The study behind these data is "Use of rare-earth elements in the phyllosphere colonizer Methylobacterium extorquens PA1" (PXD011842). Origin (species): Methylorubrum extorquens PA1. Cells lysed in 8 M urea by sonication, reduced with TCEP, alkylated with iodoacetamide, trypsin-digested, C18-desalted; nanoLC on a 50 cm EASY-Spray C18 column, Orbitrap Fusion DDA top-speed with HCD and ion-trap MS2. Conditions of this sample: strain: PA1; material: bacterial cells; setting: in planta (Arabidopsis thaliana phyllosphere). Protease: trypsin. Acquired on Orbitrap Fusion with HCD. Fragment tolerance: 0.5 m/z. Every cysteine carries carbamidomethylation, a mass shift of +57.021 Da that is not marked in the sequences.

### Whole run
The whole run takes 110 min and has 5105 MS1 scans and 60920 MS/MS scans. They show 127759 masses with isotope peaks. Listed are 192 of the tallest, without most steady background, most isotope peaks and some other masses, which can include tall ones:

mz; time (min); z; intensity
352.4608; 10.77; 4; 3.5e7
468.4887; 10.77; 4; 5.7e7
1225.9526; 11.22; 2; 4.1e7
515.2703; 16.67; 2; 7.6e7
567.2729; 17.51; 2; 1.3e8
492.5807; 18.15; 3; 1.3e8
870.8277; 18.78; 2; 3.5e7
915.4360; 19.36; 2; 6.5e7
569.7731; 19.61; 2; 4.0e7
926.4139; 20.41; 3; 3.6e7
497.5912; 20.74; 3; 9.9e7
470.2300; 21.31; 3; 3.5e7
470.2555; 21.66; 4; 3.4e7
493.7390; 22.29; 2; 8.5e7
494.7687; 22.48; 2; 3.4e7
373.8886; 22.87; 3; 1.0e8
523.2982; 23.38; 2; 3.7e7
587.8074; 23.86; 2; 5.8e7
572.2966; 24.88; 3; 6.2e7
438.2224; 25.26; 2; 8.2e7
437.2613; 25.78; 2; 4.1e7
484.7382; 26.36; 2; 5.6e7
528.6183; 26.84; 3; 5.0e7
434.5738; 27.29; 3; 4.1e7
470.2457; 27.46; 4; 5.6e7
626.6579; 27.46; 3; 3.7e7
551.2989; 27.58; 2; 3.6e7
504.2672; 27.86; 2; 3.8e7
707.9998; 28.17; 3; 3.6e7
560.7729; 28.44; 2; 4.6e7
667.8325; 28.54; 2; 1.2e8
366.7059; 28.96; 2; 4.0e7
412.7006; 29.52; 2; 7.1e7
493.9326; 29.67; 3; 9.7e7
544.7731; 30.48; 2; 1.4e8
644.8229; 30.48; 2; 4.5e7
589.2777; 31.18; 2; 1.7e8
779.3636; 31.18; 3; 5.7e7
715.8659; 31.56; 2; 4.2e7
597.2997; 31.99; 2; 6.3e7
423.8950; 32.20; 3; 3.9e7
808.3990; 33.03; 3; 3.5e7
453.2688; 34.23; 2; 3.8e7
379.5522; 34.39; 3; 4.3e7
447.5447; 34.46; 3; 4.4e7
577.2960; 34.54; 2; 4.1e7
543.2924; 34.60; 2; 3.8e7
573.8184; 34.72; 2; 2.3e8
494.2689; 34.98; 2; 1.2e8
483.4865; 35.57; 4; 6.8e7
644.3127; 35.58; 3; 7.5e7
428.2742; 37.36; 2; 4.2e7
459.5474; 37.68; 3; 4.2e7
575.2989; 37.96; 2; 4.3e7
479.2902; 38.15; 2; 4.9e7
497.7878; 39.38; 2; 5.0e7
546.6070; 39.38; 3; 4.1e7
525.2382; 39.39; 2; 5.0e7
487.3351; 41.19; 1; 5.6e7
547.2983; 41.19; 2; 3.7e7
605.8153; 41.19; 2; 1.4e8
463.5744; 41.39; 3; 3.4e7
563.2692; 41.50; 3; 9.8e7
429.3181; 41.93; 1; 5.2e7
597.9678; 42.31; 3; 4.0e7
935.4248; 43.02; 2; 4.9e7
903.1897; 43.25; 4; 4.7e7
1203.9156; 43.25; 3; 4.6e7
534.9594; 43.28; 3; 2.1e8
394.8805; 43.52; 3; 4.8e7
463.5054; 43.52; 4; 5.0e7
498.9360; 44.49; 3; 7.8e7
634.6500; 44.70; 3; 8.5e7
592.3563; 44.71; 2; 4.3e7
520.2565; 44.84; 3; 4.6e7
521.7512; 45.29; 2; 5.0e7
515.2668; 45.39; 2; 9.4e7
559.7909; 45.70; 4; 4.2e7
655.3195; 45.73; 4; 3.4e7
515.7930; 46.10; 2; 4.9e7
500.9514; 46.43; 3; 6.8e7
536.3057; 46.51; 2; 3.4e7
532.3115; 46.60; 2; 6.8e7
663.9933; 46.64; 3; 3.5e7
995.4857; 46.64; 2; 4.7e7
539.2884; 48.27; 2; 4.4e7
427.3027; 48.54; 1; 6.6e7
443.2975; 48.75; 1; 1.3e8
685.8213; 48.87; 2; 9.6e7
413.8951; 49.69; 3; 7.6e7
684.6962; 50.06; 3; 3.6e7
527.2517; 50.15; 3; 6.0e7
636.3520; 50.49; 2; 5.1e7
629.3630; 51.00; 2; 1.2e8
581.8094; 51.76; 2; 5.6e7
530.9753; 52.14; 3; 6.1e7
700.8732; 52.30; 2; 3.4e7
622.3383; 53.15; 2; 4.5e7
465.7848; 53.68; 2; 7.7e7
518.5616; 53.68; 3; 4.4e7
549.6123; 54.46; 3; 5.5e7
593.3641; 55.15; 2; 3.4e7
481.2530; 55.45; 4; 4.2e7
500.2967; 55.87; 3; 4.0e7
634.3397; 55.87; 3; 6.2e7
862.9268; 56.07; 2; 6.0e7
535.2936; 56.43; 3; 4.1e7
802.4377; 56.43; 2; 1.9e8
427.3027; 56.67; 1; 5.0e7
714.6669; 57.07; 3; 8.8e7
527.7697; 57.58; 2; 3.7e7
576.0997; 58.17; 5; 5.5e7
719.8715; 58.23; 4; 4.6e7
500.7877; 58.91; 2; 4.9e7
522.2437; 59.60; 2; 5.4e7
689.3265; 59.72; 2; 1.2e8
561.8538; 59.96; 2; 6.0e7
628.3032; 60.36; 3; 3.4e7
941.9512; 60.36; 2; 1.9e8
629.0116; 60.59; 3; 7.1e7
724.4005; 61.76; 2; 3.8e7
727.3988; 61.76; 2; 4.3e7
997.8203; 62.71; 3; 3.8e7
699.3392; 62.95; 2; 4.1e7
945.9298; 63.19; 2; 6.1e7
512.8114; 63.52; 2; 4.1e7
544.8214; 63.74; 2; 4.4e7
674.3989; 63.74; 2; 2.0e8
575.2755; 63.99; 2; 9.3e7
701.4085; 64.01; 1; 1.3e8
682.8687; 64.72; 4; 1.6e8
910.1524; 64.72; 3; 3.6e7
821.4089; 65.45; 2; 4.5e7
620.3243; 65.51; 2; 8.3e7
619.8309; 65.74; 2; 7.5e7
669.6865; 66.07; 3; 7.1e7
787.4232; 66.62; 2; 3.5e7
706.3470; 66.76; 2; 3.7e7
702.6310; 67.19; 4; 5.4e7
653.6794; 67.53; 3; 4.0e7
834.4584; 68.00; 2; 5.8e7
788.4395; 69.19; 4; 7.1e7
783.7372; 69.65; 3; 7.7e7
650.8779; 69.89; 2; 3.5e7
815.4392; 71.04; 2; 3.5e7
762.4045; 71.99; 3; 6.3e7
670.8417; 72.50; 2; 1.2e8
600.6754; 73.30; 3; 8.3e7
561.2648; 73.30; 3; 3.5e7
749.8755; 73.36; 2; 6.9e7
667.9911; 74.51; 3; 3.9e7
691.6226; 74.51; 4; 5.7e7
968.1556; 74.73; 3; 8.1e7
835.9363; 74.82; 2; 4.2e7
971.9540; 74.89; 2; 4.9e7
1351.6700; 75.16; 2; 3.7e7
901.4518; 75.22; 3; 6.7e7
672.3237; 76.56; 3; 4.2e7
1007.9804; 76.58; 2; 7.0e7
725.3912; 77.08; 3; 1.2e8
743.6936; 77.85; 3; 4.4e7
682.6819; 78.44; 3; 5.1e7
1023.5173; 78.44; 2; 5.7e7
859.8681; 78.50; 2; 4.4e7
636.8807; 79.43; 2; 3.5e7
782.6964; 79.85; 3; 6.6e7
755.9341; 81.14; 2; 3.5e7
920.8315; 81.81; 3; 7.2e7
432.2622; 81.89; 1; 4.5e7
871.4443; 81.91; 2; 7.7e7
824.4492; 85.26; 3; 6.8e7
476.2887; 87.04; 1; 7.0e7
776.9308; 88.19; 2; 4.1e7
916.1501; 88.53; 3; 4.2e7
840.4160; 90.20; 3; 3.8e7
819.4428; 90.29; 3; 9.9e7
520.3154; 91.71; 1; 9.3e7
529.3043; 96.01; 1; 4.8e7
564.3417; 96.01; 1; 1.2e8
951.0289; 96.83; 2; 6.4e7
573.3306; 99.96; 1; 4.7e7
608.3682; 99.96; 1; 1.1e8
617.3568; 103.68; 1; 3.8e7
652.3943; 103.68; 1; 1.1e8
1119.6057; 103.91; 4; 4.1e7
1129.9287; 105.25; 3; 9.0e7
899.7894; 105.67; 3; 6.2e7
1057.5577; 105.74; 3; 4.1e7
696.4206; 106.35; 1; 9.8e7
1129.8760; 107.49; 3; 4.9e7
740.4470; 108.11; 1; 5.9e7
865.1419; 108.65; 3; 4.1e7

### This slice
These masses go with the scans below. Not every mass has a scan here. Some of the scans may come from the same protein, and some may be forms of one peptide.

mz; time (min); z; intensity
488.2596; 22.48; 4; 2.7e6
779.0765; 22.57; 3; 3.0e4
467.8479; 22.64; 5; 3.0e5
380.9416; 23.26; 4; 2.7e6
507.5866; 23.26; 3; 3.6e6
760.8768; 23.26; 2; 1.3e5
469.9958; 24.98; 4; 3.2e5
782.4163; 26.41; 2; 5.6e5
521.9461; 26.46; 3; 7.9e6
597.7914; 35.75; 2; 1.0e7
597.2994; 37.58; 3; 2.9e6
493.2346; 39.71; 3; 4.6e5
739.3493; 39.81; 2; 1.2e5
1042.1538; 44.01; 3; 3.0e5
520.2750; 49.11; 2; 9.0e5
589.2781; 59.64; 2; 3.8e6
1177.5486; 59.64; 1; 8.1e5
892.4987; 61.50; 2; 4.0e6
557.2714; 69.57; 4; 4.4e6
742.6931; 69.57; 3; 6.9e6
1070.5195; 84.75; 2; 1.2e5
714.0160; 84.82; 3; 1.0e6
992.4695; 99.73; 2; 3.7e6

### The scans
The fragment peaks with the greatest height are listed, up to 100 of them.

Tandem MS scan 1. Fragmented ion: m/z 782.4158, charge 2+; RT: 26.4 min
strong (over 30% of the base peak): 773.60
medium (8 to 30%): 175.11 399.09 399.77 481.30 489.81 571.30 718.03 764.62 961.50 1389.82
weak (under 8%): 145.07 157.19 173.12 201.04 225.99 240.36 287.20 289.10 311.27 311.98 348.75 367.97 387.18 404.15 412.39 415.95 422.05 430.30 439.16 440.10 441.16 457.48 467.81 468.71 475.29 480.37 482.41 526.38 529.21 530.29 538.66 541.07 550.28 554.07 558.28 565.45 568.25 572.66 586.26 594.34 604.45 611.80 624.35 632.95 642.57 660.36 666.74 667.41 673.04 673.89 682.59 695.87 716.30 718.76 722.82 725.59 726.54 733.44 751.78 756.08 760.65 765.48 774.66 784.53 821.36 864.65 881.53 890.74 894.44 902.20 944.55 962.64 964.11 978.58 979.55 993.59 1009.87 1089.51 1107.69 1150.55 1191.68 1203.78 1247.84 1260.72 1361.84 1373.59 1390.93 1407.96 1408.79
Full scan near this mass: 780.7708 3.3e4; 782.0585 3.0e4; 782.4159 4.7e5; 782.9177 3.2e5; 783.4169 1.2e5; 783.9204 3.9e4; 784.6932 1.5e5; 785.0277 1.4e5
Assigned peaks: 175.11 = y1; 571.30 = y5; 881.53 = y8; 978.58 = y9; 489.81 = y9++; 632.95 = y12++; 682.59 = y13++; 718.03 = y14++; 586.26 = b6; 993.59 = b10; 1203.78 = b12; 1389.82 = b14; 157.19 = y1-H2O; 961.50 = y9-NH3; 1089.51 = y10-NH3; 440.10 = b5-H2O; 568.25 = b6-H2O; 773.60 = p-H2O++; 441.16 = b5-H2O 13C; 962.64 = y9-NH3 13C; 979.55 = y9 13C; 1390.93 = b14 13C
Likeliest peptide: EAVGTQPPGRPLGER
Confidence: 99%
Runners-up: n/a

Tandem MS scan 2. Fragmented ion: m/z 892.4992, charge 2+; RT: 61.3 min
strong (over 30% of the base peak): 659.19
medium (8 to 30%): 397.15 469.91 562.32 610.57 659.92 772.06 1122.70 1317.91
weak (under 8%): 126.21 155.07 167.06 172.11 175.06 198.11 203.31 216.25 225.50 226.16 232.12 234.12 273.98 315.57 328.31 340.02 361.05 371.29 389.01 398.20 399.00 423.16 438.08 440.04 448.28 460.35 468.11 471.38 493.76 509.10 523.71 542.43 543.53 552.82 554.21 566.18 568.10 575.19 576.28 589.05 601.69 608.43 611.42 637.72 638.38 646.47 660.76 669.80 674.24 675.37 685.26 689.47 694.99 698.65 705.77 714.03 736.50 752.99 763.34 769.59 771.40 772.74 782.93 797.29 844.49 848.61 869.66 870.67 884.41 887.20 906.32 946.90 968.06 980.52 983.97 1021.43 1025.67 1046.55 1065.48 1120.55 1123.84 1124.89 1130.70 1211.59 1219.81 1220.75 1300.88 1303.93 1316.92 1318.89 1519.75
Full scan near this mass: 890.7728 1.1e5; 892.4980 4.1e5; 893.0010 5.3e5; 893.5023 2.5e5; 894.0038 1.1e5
Assigned peaks: no assignments
Likeliest peptide: no reliable match

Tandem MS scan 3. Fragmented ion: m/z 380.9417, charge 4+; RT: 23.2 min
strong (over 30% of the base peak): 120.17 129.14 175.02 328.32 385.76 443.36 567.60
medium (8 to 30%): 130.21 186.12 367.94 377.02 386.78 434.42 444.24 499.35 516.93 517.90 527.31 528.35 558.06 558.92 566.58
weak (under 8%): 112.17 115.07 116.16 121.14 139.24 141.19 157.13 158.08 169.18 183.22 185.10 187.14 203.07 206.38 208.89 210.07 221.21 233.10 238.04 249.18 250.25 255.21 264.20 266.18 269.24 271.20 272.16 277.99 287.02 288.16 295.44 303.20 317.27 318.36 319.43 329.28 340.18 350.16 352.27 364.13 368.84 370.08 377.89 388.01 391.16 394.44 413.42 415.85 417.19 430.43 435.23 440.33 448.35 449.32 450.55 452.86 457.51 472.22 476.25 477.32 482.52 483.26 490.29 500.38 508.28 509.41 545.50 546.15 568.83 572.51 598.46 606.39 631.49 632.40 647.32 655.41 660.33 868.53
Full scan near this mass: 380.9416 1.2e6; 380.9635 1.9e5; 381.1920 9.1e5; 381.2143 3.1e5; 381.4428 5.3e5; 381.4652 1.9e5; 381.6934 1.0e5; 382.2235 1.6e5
Assigned peaks: 499.35 = y4; 655.41 = y5; 328.32 = y5++; 385.76 = y6++; 443.36 = y7++; 516.93 = y8++; 567.60 = y9++; 203.07 = b2; 175.02 = y1 or a2; 120.17 = imm F; 500.38 = y4 13C
Likeliest peptide: DSGKTFDDRPNIR
Confidence: 99%
Runners-up: n/a

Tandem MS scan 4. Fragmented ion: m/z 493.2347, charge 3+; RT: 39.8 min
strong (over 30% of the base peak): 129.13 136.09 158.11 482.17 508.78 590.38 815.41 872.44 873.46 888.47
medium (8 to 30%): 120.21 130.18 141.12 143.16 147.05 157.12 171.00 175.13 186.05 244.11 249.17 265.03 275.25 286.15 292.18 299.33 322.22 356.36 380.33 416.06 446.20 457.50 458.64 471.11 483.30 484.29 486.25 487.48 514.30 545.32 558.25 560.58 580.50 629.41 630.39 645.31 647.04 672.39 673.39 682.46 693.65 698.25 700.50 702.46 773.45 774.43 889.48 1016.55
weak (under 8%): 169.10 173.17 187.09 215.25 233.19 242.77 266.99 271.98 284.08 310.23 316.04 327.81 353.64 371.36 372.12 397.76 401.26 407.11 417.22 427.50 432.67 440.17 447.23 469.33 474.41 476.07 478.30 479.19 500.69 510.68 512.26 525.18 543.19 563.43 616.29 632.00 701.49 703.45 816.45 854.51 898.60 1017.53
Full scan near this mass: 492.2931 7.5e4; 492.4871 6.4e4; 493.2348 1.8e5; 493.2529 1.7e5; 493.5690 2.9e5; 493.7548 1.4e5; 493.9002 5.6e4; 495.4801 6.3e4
Assigned peaks: 175.13 = y1; 322.22 = y2; 482.17 = y3; 645.31 = y4; 702.46 = y5; 773.45 = y6; 888.47 = y7; 1016.55 = y8; 508.78 = y8++; 647.04 = y10++; 682.46 = y11++; 299.33 = b3; 169.10 = b2-NH3; 158.11 = a2; 590.38 = b5 or y9++; 487.48 = p-H2O+++; 120.21 = imm F; 136.09 = imm Y; 703.45 = y5 13C; 774.43 = y6 13C; 889.48 = y7 13C; 1017.53 = y8 13C
Likeliest peptide: NAIYKDAGYCFR
Confidence: 99%
Runners-up: n/a

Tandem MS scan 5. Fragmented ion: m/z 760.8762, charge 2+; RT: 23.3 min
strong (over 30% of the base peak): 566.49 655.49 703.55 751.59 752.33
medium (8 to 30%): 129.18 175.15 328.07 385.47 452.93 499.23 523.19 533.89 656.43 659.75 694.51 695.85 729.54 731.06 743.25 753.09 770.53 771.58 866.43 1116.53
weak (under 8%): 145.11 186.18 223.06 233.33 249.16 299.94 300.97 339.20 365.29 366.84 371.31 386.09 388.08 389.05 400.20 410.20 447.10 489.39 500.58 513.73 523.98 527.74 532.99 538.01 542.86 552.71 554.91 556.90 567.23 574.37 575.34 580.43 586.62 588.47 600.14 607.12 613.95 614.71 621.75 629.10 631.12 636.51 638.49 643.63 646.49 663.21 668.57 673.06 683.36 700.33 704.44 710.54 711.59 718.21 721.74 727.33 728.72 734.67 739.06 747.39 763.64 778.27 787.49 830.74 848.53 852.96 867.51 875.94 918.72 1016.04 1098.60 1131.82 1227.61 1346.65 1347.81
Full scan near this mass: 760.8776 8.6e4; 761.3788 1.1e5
Assigned peaks: 499.23 = y4; 655.49 = y5; 770.53 = y6; 659.75 = y11++; 703.55 = y12++; 489.39 = b5; 636.51 = b6; 866.43 = b8; 1346.65 = b12; 638.49 = y5-NH3; 1116.53 = y9-NH3; 694.51 = y12-H2O++; 371.31 = b4-NH3; 175.15 = y1 or a2; 752.33 = p-H2O++; 656.43 = y5 13C; 771.58 = y6 13C
Likeliest peptide: DSGKTFDDRPNIR
Confidence: 99%
Runners-up: n/a

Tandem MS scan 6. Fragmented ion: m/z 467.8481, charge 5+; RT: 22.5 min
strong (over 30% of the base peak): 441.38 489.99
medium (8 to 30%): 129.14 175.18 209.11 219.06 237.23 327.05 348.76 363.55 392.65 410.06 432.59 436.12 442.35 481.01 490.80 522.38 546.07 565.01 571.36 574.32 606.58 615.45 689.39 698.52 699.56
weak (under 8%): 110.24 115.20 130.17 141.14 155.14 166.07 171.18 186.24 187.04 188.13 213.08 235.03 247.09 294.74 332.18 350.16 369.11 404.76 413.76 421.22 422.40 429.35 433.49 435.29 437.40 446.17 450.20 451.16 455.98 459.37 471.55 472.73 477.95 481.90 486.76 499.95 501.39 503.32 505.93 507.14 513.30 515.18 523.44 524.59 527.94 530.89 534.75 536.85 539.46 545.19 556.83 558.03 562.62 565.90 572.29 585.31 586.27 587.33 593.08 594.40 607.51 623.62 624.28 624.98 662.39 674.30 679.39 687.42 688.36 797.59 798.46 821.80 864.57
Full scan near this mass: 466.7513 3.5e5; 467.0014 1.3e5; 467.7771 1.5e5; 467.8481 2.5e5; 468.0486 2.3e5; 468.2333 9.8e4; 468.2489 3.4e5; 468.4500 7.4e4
Relative to scan 1, this peptide measures about 771.39 Da heavier. The peaks in common include scan 1's y1, y5 and y9++.
Assigned peaks: 175.18 = y1; 571.36 = y5; 392.65 = y7++; 441.38 = y8++; 489.99 = y9++; 574.32 = y16+++; 187.04 = b2; 565.01 = b11++; 615.45 = b12++; 606.58 = b12-H2O++; 572.29 = y5 13C
Likeliest peptide: ADAKTEREAVGTQPPGRPLGER
Confidence: 98%
Runners-up: n/a

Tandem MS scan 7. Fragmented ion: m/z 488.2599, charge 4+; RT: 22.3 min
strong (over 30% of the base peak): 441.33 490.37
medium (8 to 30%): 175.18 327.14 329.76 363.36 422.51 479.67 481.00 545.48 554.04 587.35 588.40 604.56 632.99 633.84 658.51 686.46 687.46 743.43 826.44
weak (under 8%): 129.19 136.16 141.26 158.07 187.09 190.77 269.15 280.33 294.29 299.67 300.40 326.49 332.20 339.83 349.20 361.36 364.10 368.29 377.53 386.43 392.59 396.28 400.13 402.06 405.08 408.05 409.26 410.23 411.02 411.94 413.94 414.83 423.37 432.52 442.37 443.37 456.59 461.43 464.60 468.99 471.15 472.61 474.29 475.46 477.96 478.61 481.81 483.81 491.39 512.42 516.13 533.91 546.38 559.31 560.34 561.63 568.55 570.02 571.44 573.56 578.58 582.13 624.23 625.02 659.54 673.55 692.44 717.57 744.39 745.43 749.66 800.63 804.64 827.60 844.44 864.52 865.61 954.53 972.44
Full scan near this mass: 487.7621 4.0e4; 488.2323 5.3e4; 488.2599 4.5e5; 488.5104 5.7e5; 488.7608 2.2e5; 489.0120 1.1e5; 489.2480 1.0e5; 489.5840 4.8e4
Relative to scan 6, this peptide measures about 385.19 Da lighter. The peaks in common include that scan's y1, y5 and y8++.
Assigned peaks: 175.18 = y1; 361.36 = y3; 474.29 = y4; 571.44 = y5; 441.33 = y8++; 327.14 = y9+++; 554.04 = y10++; 604.56 = y11++; 632.99 = y12++; 422.51 = y12+++; 587.35 = b5; 686.46 = b6; 743.43 = b7; 844.44 = b8; 972.44 = b9; 481.00 = y9-H2O++; 826.44 = b8-H2O; 687.46 = b6 13C; 744.39 = b7 13C; 827.60 = b8-H2O 13C
Likeliest peptide: TEREAVGTQPPGRPLGER
Confidence: 99%
Runners-up: n/a

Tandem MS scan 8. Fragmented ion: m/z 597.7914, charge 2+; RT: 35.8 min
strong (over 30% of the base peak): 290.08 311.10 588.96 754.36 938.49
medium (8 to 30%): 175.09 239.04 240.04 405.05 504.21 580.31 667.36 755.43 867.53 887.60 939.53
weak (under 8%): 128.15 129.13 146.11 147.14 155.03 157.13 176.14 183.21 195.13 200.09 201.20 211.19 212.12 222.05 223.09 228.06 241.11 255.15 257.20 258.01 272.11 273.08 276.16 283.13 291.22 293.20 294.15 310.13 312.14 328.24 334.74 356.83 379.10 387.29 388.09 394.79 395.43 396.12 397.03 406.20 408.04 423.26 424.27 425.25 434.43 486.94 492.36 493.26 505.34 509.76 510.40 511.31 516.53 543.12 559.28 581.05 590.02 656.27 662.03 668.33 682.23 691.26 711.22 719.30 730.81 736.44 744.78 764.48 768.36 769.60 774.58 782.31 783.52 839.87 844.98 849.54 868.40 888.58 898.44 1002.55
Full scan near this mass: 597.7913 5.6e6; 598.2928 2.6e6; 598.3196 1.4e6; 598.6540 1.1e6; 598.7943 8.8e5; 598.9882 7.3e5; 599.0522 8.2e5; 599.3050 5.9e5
Assigned peaks: 175.09 = y1; 290.08 = y2; 405.05 = y3; 504.21 = y4; 667.36 = y5; 754.36 = y6; 867.53 = y7; 938.49 = y8; 257.20 = b2; 328.24 = b3; 157.13 = y1-H2O; 273.08 = y2-NH3; 388.09 = y3-NH3; 736.44 = y6-H2O; 239.04 = b2-H2O; 240.04 = b2-NH3; 310.13 = b3-H2O; 311.10 = b3-NH3; 423.26 = b4-H2O; 424.27 = b4-NH3; 511.31 = b5-NH3; 887.60 = b8-H2O; 1002.55 = b9-H2O; 588.96 = p-H2O++; 406.20 = y3 13C; 425.25 = b4-NH3 13C; 505.34 = y4 13C; 668.33 = y5 13C; 755.43 = y6 13C; 868.40 = y7 13C; 939.53 = y8 13C
Likeliest peptide: QQALSYVDDR
Confidence: 99%
Runners-up: n/a

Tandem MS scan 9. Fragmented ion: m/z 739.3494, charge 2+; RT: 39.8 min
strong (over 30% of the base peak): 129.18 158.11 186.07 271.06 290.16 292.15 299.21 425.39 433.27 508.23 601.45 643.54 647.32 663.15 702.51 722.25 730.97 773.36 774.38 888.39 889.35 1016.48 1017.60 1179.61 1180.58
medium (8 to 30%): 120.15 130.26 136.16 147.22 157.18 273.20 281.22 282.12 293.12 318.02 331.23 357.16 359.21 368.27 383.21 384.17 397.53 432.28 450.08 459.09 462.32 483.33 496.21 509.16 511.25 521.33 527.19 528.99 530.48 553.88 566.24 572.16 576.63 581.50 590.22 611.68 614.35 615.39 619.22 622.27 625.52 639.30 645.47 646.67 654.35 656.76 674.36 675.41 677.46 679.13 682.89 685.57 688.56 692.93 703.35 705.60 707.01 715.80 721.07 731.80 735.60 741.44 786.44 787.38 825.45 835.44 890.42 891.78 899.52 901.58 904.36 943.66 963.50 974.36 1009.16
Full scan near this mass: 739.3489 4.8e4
Same neutral mass as scan 4, at another charge and at about the same time. The peaks in common include that scan's b3, y5, y6, y7 and y8.
Assigned peaks: 702.51 = y5; 773.36 = y6; 888.39 = y7; 1016.48 = y8; 1179.61 = y9; 186.07 = b2; 299.21 = b3; 462.32 = b4; 157.18 = y1-H2O; 281.22 = b3-H2O; 158.11 = a2; 271.06 = a3; 590.22 = b5 or y9++; 120.15 = imm F; 136.16 = imm Y; 703.35 = y5 13C; 889.35 = y7 13C; 1017.60 = y8 13C
Likeliest peptide: NAIYKDAGYCFR
Confidence: 99%
Runners-up: n/a

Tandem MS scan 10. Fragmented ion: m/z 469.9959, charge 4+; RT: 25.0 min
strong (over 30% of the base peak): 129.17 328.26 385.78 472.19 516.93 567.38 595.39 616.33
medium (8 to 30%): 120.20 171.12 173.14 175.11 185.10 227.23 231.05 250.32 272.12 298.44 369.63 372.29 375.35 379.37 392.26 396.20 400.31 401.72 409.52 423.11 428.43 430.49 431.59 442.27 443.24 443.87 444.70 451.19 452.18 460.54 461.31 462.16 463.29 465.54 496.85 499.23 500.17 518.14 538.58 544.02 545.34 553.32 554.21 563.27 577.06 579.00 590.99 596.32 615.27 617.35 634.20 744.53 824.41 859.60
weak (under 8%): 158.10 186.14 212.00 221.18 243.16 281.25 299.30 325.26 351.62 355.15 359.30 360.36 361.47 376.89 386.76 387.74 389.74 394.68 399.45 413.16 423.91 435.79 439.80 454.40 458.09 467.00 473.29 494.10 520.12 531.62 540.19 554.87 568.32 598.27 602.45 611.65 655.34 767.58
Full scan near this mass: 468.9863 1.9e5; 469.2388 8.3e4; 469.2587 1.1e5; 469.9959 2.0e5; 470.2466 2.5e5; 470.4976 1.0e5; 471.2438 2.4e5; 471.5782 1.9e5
Against scan 3, the neutral mass is about 356.22 Da heavier. Recurring here: that scan's y4, y5, y5++, y6++, y8++ and y9++.
Assigned peaks: 175.11 = y1; 499.23 = y4; 250.32 = y4++; 655.34 = y5; 328.26 = y5++; 385.78 = y6++; 516.93 = y8++; 567.38 = y9++; 472.19 = b4; 616.33 = b6; 744.53 = b7; 496.85 = b9++; 158.10 = y1-NH3; 598.27 = b6-H2O; 173.14 = a2; 120.20 = imm F; 473.29 = b4 13C; 500.17 = y4 13C; 617.35 = b6 13C
Likeliest peptide: SLRDSGKTFDDRPNIR
Confidence: 99%
Runners-up: n/a

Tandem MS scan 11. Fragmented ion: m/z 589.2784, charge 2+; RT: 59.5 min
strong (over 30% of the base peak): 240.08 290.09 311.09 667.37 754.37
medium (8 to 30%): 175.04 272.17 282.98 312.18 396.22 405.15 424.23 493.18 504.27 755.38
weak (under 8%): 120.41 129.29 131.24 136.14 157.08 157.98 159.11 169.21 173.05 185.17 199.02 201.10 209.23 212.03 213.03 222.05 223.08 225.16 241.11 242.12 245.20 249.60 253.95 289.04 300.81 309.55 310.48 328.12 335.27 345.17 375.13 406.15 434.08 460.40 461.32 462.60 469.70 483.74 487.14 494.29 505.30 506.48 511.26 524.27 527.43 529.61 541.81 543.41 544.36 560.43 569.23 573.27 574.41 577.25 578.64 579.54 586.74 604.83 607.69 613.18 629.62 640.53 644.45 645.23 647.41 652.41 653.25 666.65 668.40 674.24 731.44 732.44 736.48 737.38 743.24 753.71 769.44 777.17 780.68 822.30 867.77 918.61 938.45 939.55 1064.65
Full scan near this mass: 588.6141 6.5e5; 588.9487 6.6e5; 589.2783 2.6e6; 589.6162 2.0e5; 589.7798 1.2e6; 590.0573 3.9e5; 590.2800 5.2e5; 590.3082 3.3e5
Compared with scan 8, this peptide measures about 17.03 Da lighter. Shared peaks include that scan's y1, y2, y3, y4, y5, y6 and y8. Moved by the same mass: scan 8's b2 to 240.08, b3 to 311.09.
Assigned peaks: 175.04 = y1; 290.09 = y2; 405.15 = y3; 504.27 = y4; 667.37 = y5; 754.37 = y6; 938.45 = y8; 240.08 = b2; 311.09 = b3; 424.23 = b4; 511.26 = b5; 674.24 = b6; 157.08 = y1-H2O; 272.17 = y2-H2O; 222.05 = b2-H2O; 493.18 = b5-H2O; 212.03 = a2; 396.22 = a4; 505.30 = y4 13C; 668.40 = y5 13C
Likeliest peptide: [Gln->pyro-Glu]-QQALSYVDDR
Confidence: 99%
Runners-up: n/a

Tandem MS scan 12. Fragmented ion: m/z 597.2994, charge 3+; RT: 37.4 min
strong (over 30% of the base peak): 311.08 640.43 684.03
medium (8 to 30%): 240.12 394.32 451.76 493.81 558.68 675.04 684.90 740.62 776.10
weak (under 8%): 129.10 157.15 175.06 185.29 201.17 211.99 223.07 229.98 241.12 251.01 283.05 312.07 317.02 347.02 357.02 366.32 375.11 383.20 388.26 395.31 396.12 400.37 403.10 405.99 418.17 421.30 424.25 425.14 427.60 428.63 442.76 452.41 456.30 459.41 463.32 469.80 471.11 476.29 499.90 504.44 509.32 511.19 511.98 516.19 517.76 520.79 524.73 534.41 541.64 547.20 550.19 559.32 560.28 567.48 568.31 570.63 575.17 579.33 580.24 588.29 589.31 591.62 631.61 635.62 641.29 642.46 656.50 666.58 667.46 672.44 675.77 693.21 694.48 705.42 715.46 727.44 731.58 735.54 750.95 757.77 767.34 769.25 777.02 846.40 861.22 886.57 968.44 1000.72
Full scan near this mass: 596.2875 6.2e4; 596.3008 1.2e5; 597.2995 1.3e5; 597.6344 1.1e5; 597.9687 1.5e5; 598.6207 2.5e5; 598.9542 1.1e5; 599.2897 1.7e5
Against scan 11, the neutral mass is about 612.33 Da heavier. Shared peaks include that scan's b2, b3, b4, b5 and y1.
Assigned peaks: 175.06 = y1; 394.32 = y7++; 451.76 = y8++; 509.32 = y9++; 558.68 = y10++; 640.43 = y11++; 684.03 = y12++; 740.62 = y13++; 776.10 = y14++; 240.12 = b2; 311.08 = b3; 424.25 = b4; 511.19 = b5; 675.04 = y12-H2O++; 283.05 = a3
Likeliest peptide: [Gln->pyro-Glu]-QQALSYVDDRKGEAAR
Confidence: 99%
Runners-up: n/a

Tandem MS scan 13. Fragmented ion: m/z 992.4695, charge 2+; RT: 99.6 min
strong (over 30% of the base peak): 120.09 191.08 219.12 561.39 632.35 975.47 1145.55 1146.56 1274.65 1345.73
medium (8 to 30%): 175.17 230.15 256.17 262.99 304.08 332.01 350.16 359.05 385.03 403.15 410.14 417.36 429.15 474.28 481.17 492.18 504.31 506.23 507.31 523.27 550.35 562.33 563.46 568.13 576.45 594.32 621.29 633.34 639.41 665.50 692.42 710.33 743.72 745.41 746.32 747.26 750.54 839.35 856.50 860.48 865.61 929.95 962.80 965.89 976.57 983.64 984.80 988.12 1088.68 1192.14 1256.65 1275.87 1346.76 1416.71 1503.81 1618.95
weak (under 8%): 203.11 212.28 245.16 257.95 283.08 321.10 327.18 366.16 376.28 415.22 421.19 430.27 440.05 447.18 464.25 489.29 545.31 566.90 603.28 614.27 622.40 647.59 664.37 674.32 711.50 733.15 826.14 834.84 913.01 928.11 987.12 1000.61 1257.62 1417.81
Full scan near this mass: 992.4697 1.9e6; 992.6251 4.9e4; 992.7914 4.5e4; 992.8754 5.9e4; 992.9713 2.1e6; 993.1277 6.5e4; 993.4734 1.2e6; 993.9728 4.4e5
Assigned peaks: 175.17 = y1; 304.08 = y2; 417.36 = y3; 504.31 = y4; 561.39 = y5; 632.35 = y6; 745.41 = y7; 860.48 = y8; 975.47 = y9; 1088.68 = y10; 1145.55 = y11; 1274.65 = y12; 1345.73 = y13; 1416.71 = y14; 1503.81 = y15; 219.12 = b2; 366.16 = b3; 481.17 = b4; 568.13 = b5; 639.41 = b6; 710.33 = b7; 839.35 = b8; 614.27 = y6-H2O; 1256.65 = y12-H2O; 664.37 = y13-H2O++; 550.35 = b5-H2O; 621.29 = b6-H2O; 692.42 = b7-H2O; 191.08 = a2; 983.64 = p-H2O++; 120.09 = imm F; 562.33 = y5 13C; 622.40 = b6-H2O 13C; 633.34 = y6 13C; 711.50 = b7 13C; 746.32 = y7 13C; 976.57 = y9 13C; 1146.56 = y11 13C; 1346.76 = y13 13C; 1417.81 = y14 13C
Likeliest peptide: AFFDSAAEGLDDLAGSIER
Confidence: 99%
Runners-up: n/a

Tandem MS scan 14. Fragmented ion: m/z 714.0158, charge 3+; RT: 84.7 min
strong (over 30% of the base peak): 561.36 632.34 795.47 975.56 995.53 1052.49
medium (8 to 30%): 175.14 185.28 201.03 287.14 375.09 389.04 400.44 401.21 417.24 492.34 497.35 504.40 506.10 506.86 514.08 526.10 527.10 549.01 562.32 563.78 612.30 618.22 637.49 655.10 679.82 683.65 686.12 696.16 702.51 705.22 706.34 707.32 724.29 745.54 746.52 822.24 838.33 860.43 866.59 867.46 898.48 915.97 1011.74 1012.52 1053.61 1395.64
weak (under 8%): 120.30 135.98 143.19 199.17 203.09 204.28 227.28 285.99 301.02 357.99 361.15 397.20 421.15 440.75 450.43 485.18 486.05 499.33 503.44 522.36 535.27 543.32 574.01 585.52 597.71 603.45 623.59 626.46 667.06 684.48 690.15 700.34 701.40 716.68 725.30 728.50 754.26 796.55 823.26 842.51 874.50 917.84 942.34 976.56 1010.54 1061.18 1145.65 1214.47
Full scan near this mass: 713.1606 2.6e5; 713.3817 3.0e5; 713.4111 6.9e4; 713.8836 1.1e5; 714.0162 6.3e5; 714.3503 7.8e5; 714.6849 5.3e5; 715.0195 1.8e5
Relative to scan 13, this peptide measures about 156.10 Da heavier. The peaks in common include that scan's y3, y4, y5, y6, y7, y8, y9 and y11. Shifted by that mass: scan 13's b2 to 375.09 (b3 here), b3 to 522.36 (b4 here), b4 to 637.49 (b5 here), b5 to 724.29 (b6 here), b6 to 795.47 (b7 here).
Assigned peaks: 175.14 = y1; 417.24 = y3; 504.40 = y4; 561.36 = y5; 632.34 = y6; 745.54 = y7; 860.43 = y8; 975.56 = y9; 1145.65 = y11; 375.09 = b3; 522.36 = b4; 637.49 = b5; 724.29 = b6; 795.47 = b7; 866.59 = b8; 995.53 = b9; 1052.49 = b10; 527.10 = b10++; 1395.64 = b13; 287.14 = y2-NH3; 543.32 = y5-H2O; 728.50 = y7-NH3; 842.51 = y8-H2O; 707.32 = b6-NH3; 120.30 = imm F; 562.32 = y5 13C; 725.30 = b6 13C; 746.52 = y7 13C; 796.55 = b7 13C; 976.56 = y9 13C; 1053.61 = b10 13C
Likeliest peptide: RAFFDSAAEGLDDLAGSIER
Confidence: 99%
Runners-up: n/a

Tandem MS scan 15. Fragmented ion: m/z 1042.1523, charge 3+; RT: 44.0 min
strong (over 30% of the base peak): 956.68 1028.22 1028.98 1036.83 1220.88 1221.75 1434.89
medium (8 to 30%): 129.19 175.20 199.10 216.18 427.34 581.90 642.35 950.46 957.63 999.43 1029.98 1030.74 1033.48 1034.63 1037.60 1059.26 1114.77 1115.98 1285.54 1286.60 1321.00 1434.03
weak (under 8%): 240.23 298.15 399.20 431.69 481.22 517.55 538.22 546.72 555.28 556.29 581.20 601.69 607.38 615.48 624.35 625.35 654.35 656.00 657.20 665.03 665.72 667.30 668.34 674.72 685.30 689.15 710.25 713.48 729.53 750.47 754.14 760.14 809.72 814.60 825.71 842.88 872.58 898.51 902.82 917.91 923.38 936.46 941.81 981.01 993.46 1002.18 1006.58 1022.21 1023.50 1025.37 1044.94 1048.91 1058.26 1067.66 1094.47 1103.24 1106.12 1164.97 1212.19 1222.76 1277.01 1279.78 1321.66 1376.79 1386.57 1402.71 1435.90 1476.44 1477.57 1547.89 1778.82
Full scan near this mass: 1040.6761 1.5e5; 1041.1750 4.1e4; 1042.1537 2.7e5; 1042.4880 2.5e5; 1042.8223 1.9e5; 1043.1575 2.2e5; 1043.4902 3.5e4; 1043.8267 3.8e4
Assigned peaks: no assignments
Likeliest peptide: unknown

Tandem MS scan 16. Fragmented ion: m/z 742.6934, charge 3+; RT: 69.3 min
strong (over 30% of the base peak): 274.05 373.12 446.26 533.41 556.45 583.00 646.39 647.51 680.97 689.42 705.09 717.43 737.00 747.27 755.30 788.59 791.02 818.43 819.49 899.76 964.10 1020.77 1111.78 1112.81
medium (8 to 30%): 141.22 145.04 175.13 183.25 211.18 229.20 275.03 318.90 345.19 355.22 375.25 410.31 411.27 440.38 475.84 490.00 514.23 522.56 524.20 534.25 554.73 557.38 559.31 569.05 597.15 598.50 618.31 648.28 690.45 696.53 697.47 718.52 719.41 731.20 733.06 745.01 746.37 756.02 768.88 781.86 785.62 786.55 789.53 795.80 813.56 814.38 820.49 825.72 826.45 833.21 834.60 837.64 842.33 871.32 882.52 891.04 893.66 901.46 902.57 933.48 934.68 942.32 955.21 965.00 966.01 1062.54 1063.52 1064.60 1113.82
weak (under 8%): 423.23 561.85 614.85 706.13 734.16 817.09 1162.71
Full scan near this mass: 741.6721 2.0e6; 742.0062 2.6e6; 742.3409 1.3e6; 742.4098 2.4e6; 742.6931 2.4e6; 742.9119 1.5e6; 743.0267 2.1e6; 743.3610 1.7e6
Assigned peaks: 175.13 = y1; 375.25 = y3; 446.26 = y4; 559.31 = y5; 646.39 = y6; 717.43 = y7; 818.43 = y8; 933.48 = y9; 1062.54 = y10; 785.62 = y14++; 842.33 = y15++; 561.85 = y15+++; 899.76 = y16++; 964.10 = y17++; 1020.77 = y18++; 680.97 = y18+++; 813.56 = b7; 475.84 = b8++; 533.41 = b9++; 583.00 = b10++; 647.51 = b11++; 705.09 = b12++; 755.30 = b13++; 791.02 = b14++; 834.60 = b15++; 411.27 = b4-H2O; 737.00 = p-H2O+++; 718.52 = y7 13C; 814.38 = b7 13C; 819.49 = y8 13C; 934.68 = y9 13C
Likeliest peptide: ADLEDLRHDVEDTASLAAER
Confidence: 99%
Runners-up: n/a

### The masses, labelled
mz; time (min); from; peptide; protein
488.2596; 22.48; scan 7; TEREAVGTQPPGRPLGER; Uncharacterized protein (A0A1S1P0F8)
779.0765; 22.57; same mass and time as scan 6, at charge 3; ADAKTEREAVGTQPPGRPLGER; Uncharacterized protein (A0A1S1P0F8)
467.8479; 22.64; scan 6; ADAKTEREAVGTQPPGRPLGER; Uncharacterized protein (A0A1S1P0F8)
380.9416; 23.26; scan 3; DSGKTFDDRPNIR; Uncharacterized protein (A0A1P8QWA0)
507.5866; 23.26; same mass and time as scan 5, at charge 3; DSGKTFDDRPNIR; Uncharacterized protein (A0A1P8QWA0)
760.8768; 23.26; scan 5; DSGKTFDDRPNIR; Uncharacterized protein (A0A1P8QWA0)
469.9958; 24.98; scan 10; SLRDSGKTFDDRPNIR; Uncharacterized protein (A0A1P8QWA0)
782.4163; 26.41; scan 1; EAVGTQPPGRPLGER; Uncharacterized protein (A0A1S1P0F8)
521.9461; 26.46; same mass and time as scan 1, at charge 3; EAVGTQPPGRPLGER; Uncharacterized protein (A0A1S1P0F8)
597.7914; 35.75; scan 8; QQALSYVDDR; Uncharacterized protein (A0A1P8QWA0)
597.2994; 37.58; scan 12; [Gln->pyro-Glu]-QQALSYVDDRKGEAAR; Uncharacterized protein (A0A1P8QWA0)
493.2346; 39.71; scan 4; NAIYKDAGYCFR; YARHG domain-containing protein (A0AAX3WAU8)
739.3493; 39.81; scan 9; NAIYKDAGYCFR; YARHG domain-containing protein (A0AAX3WAU8)
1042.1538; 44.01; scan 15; unassigned; -
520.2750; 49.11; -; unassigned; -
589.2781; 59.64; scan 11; [Gln->pyro-Glu]-QQALSYVDDR; Uncharacterized protein (A0A1P8QWA0)
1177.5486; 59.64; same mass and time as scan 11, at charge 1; [Gln->pyro-Glu]-QQALSYVDDR; Uncharacterized protein (A0A1P8QWA0)
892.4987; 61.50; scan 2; unassigned; -
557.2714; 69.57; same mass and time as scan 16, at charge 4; ADLEDLRHDVEDTASLAAER; Uncharacterized protein (A0A1P8QWA0)
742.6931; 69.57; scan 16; ADLEDLRHDVEDTASLAAER; Uncharacterized protein (A0A1P8QWA0)
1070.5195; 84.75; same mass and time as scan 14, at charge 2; RAFFDSAAEGLDDLAGSIER; Uncharacterized protein (A0A1P8QWA0)
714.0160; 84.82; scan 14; RAFFDSAAEGLDDLAGSIER; Uncharacterized protein (A0A1P8QWA0)
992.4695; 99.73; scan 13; AFFDSAAEGLDDLAGSIER; Uncharacterized protein (A0A1P8QWA0)

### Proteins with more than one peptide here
- Scans 1, 6 and 7: 3 peptides of Uncharacterized protein (BK022_25330, A0A1S1P0F8, Methylorubrum extorquens). These scans cover residues 2-23 of its 71 residues.
- Scans 3, 5, 8, 10, 11, 12, 13, 14 and 16: 7 peptides of Uncharacterized protein (TK0001_4452, A0A1P8QWA0, Methylorubrum extorquens). These scans cover residues 20-39, 49-64 and 72-106 of its 159 residues.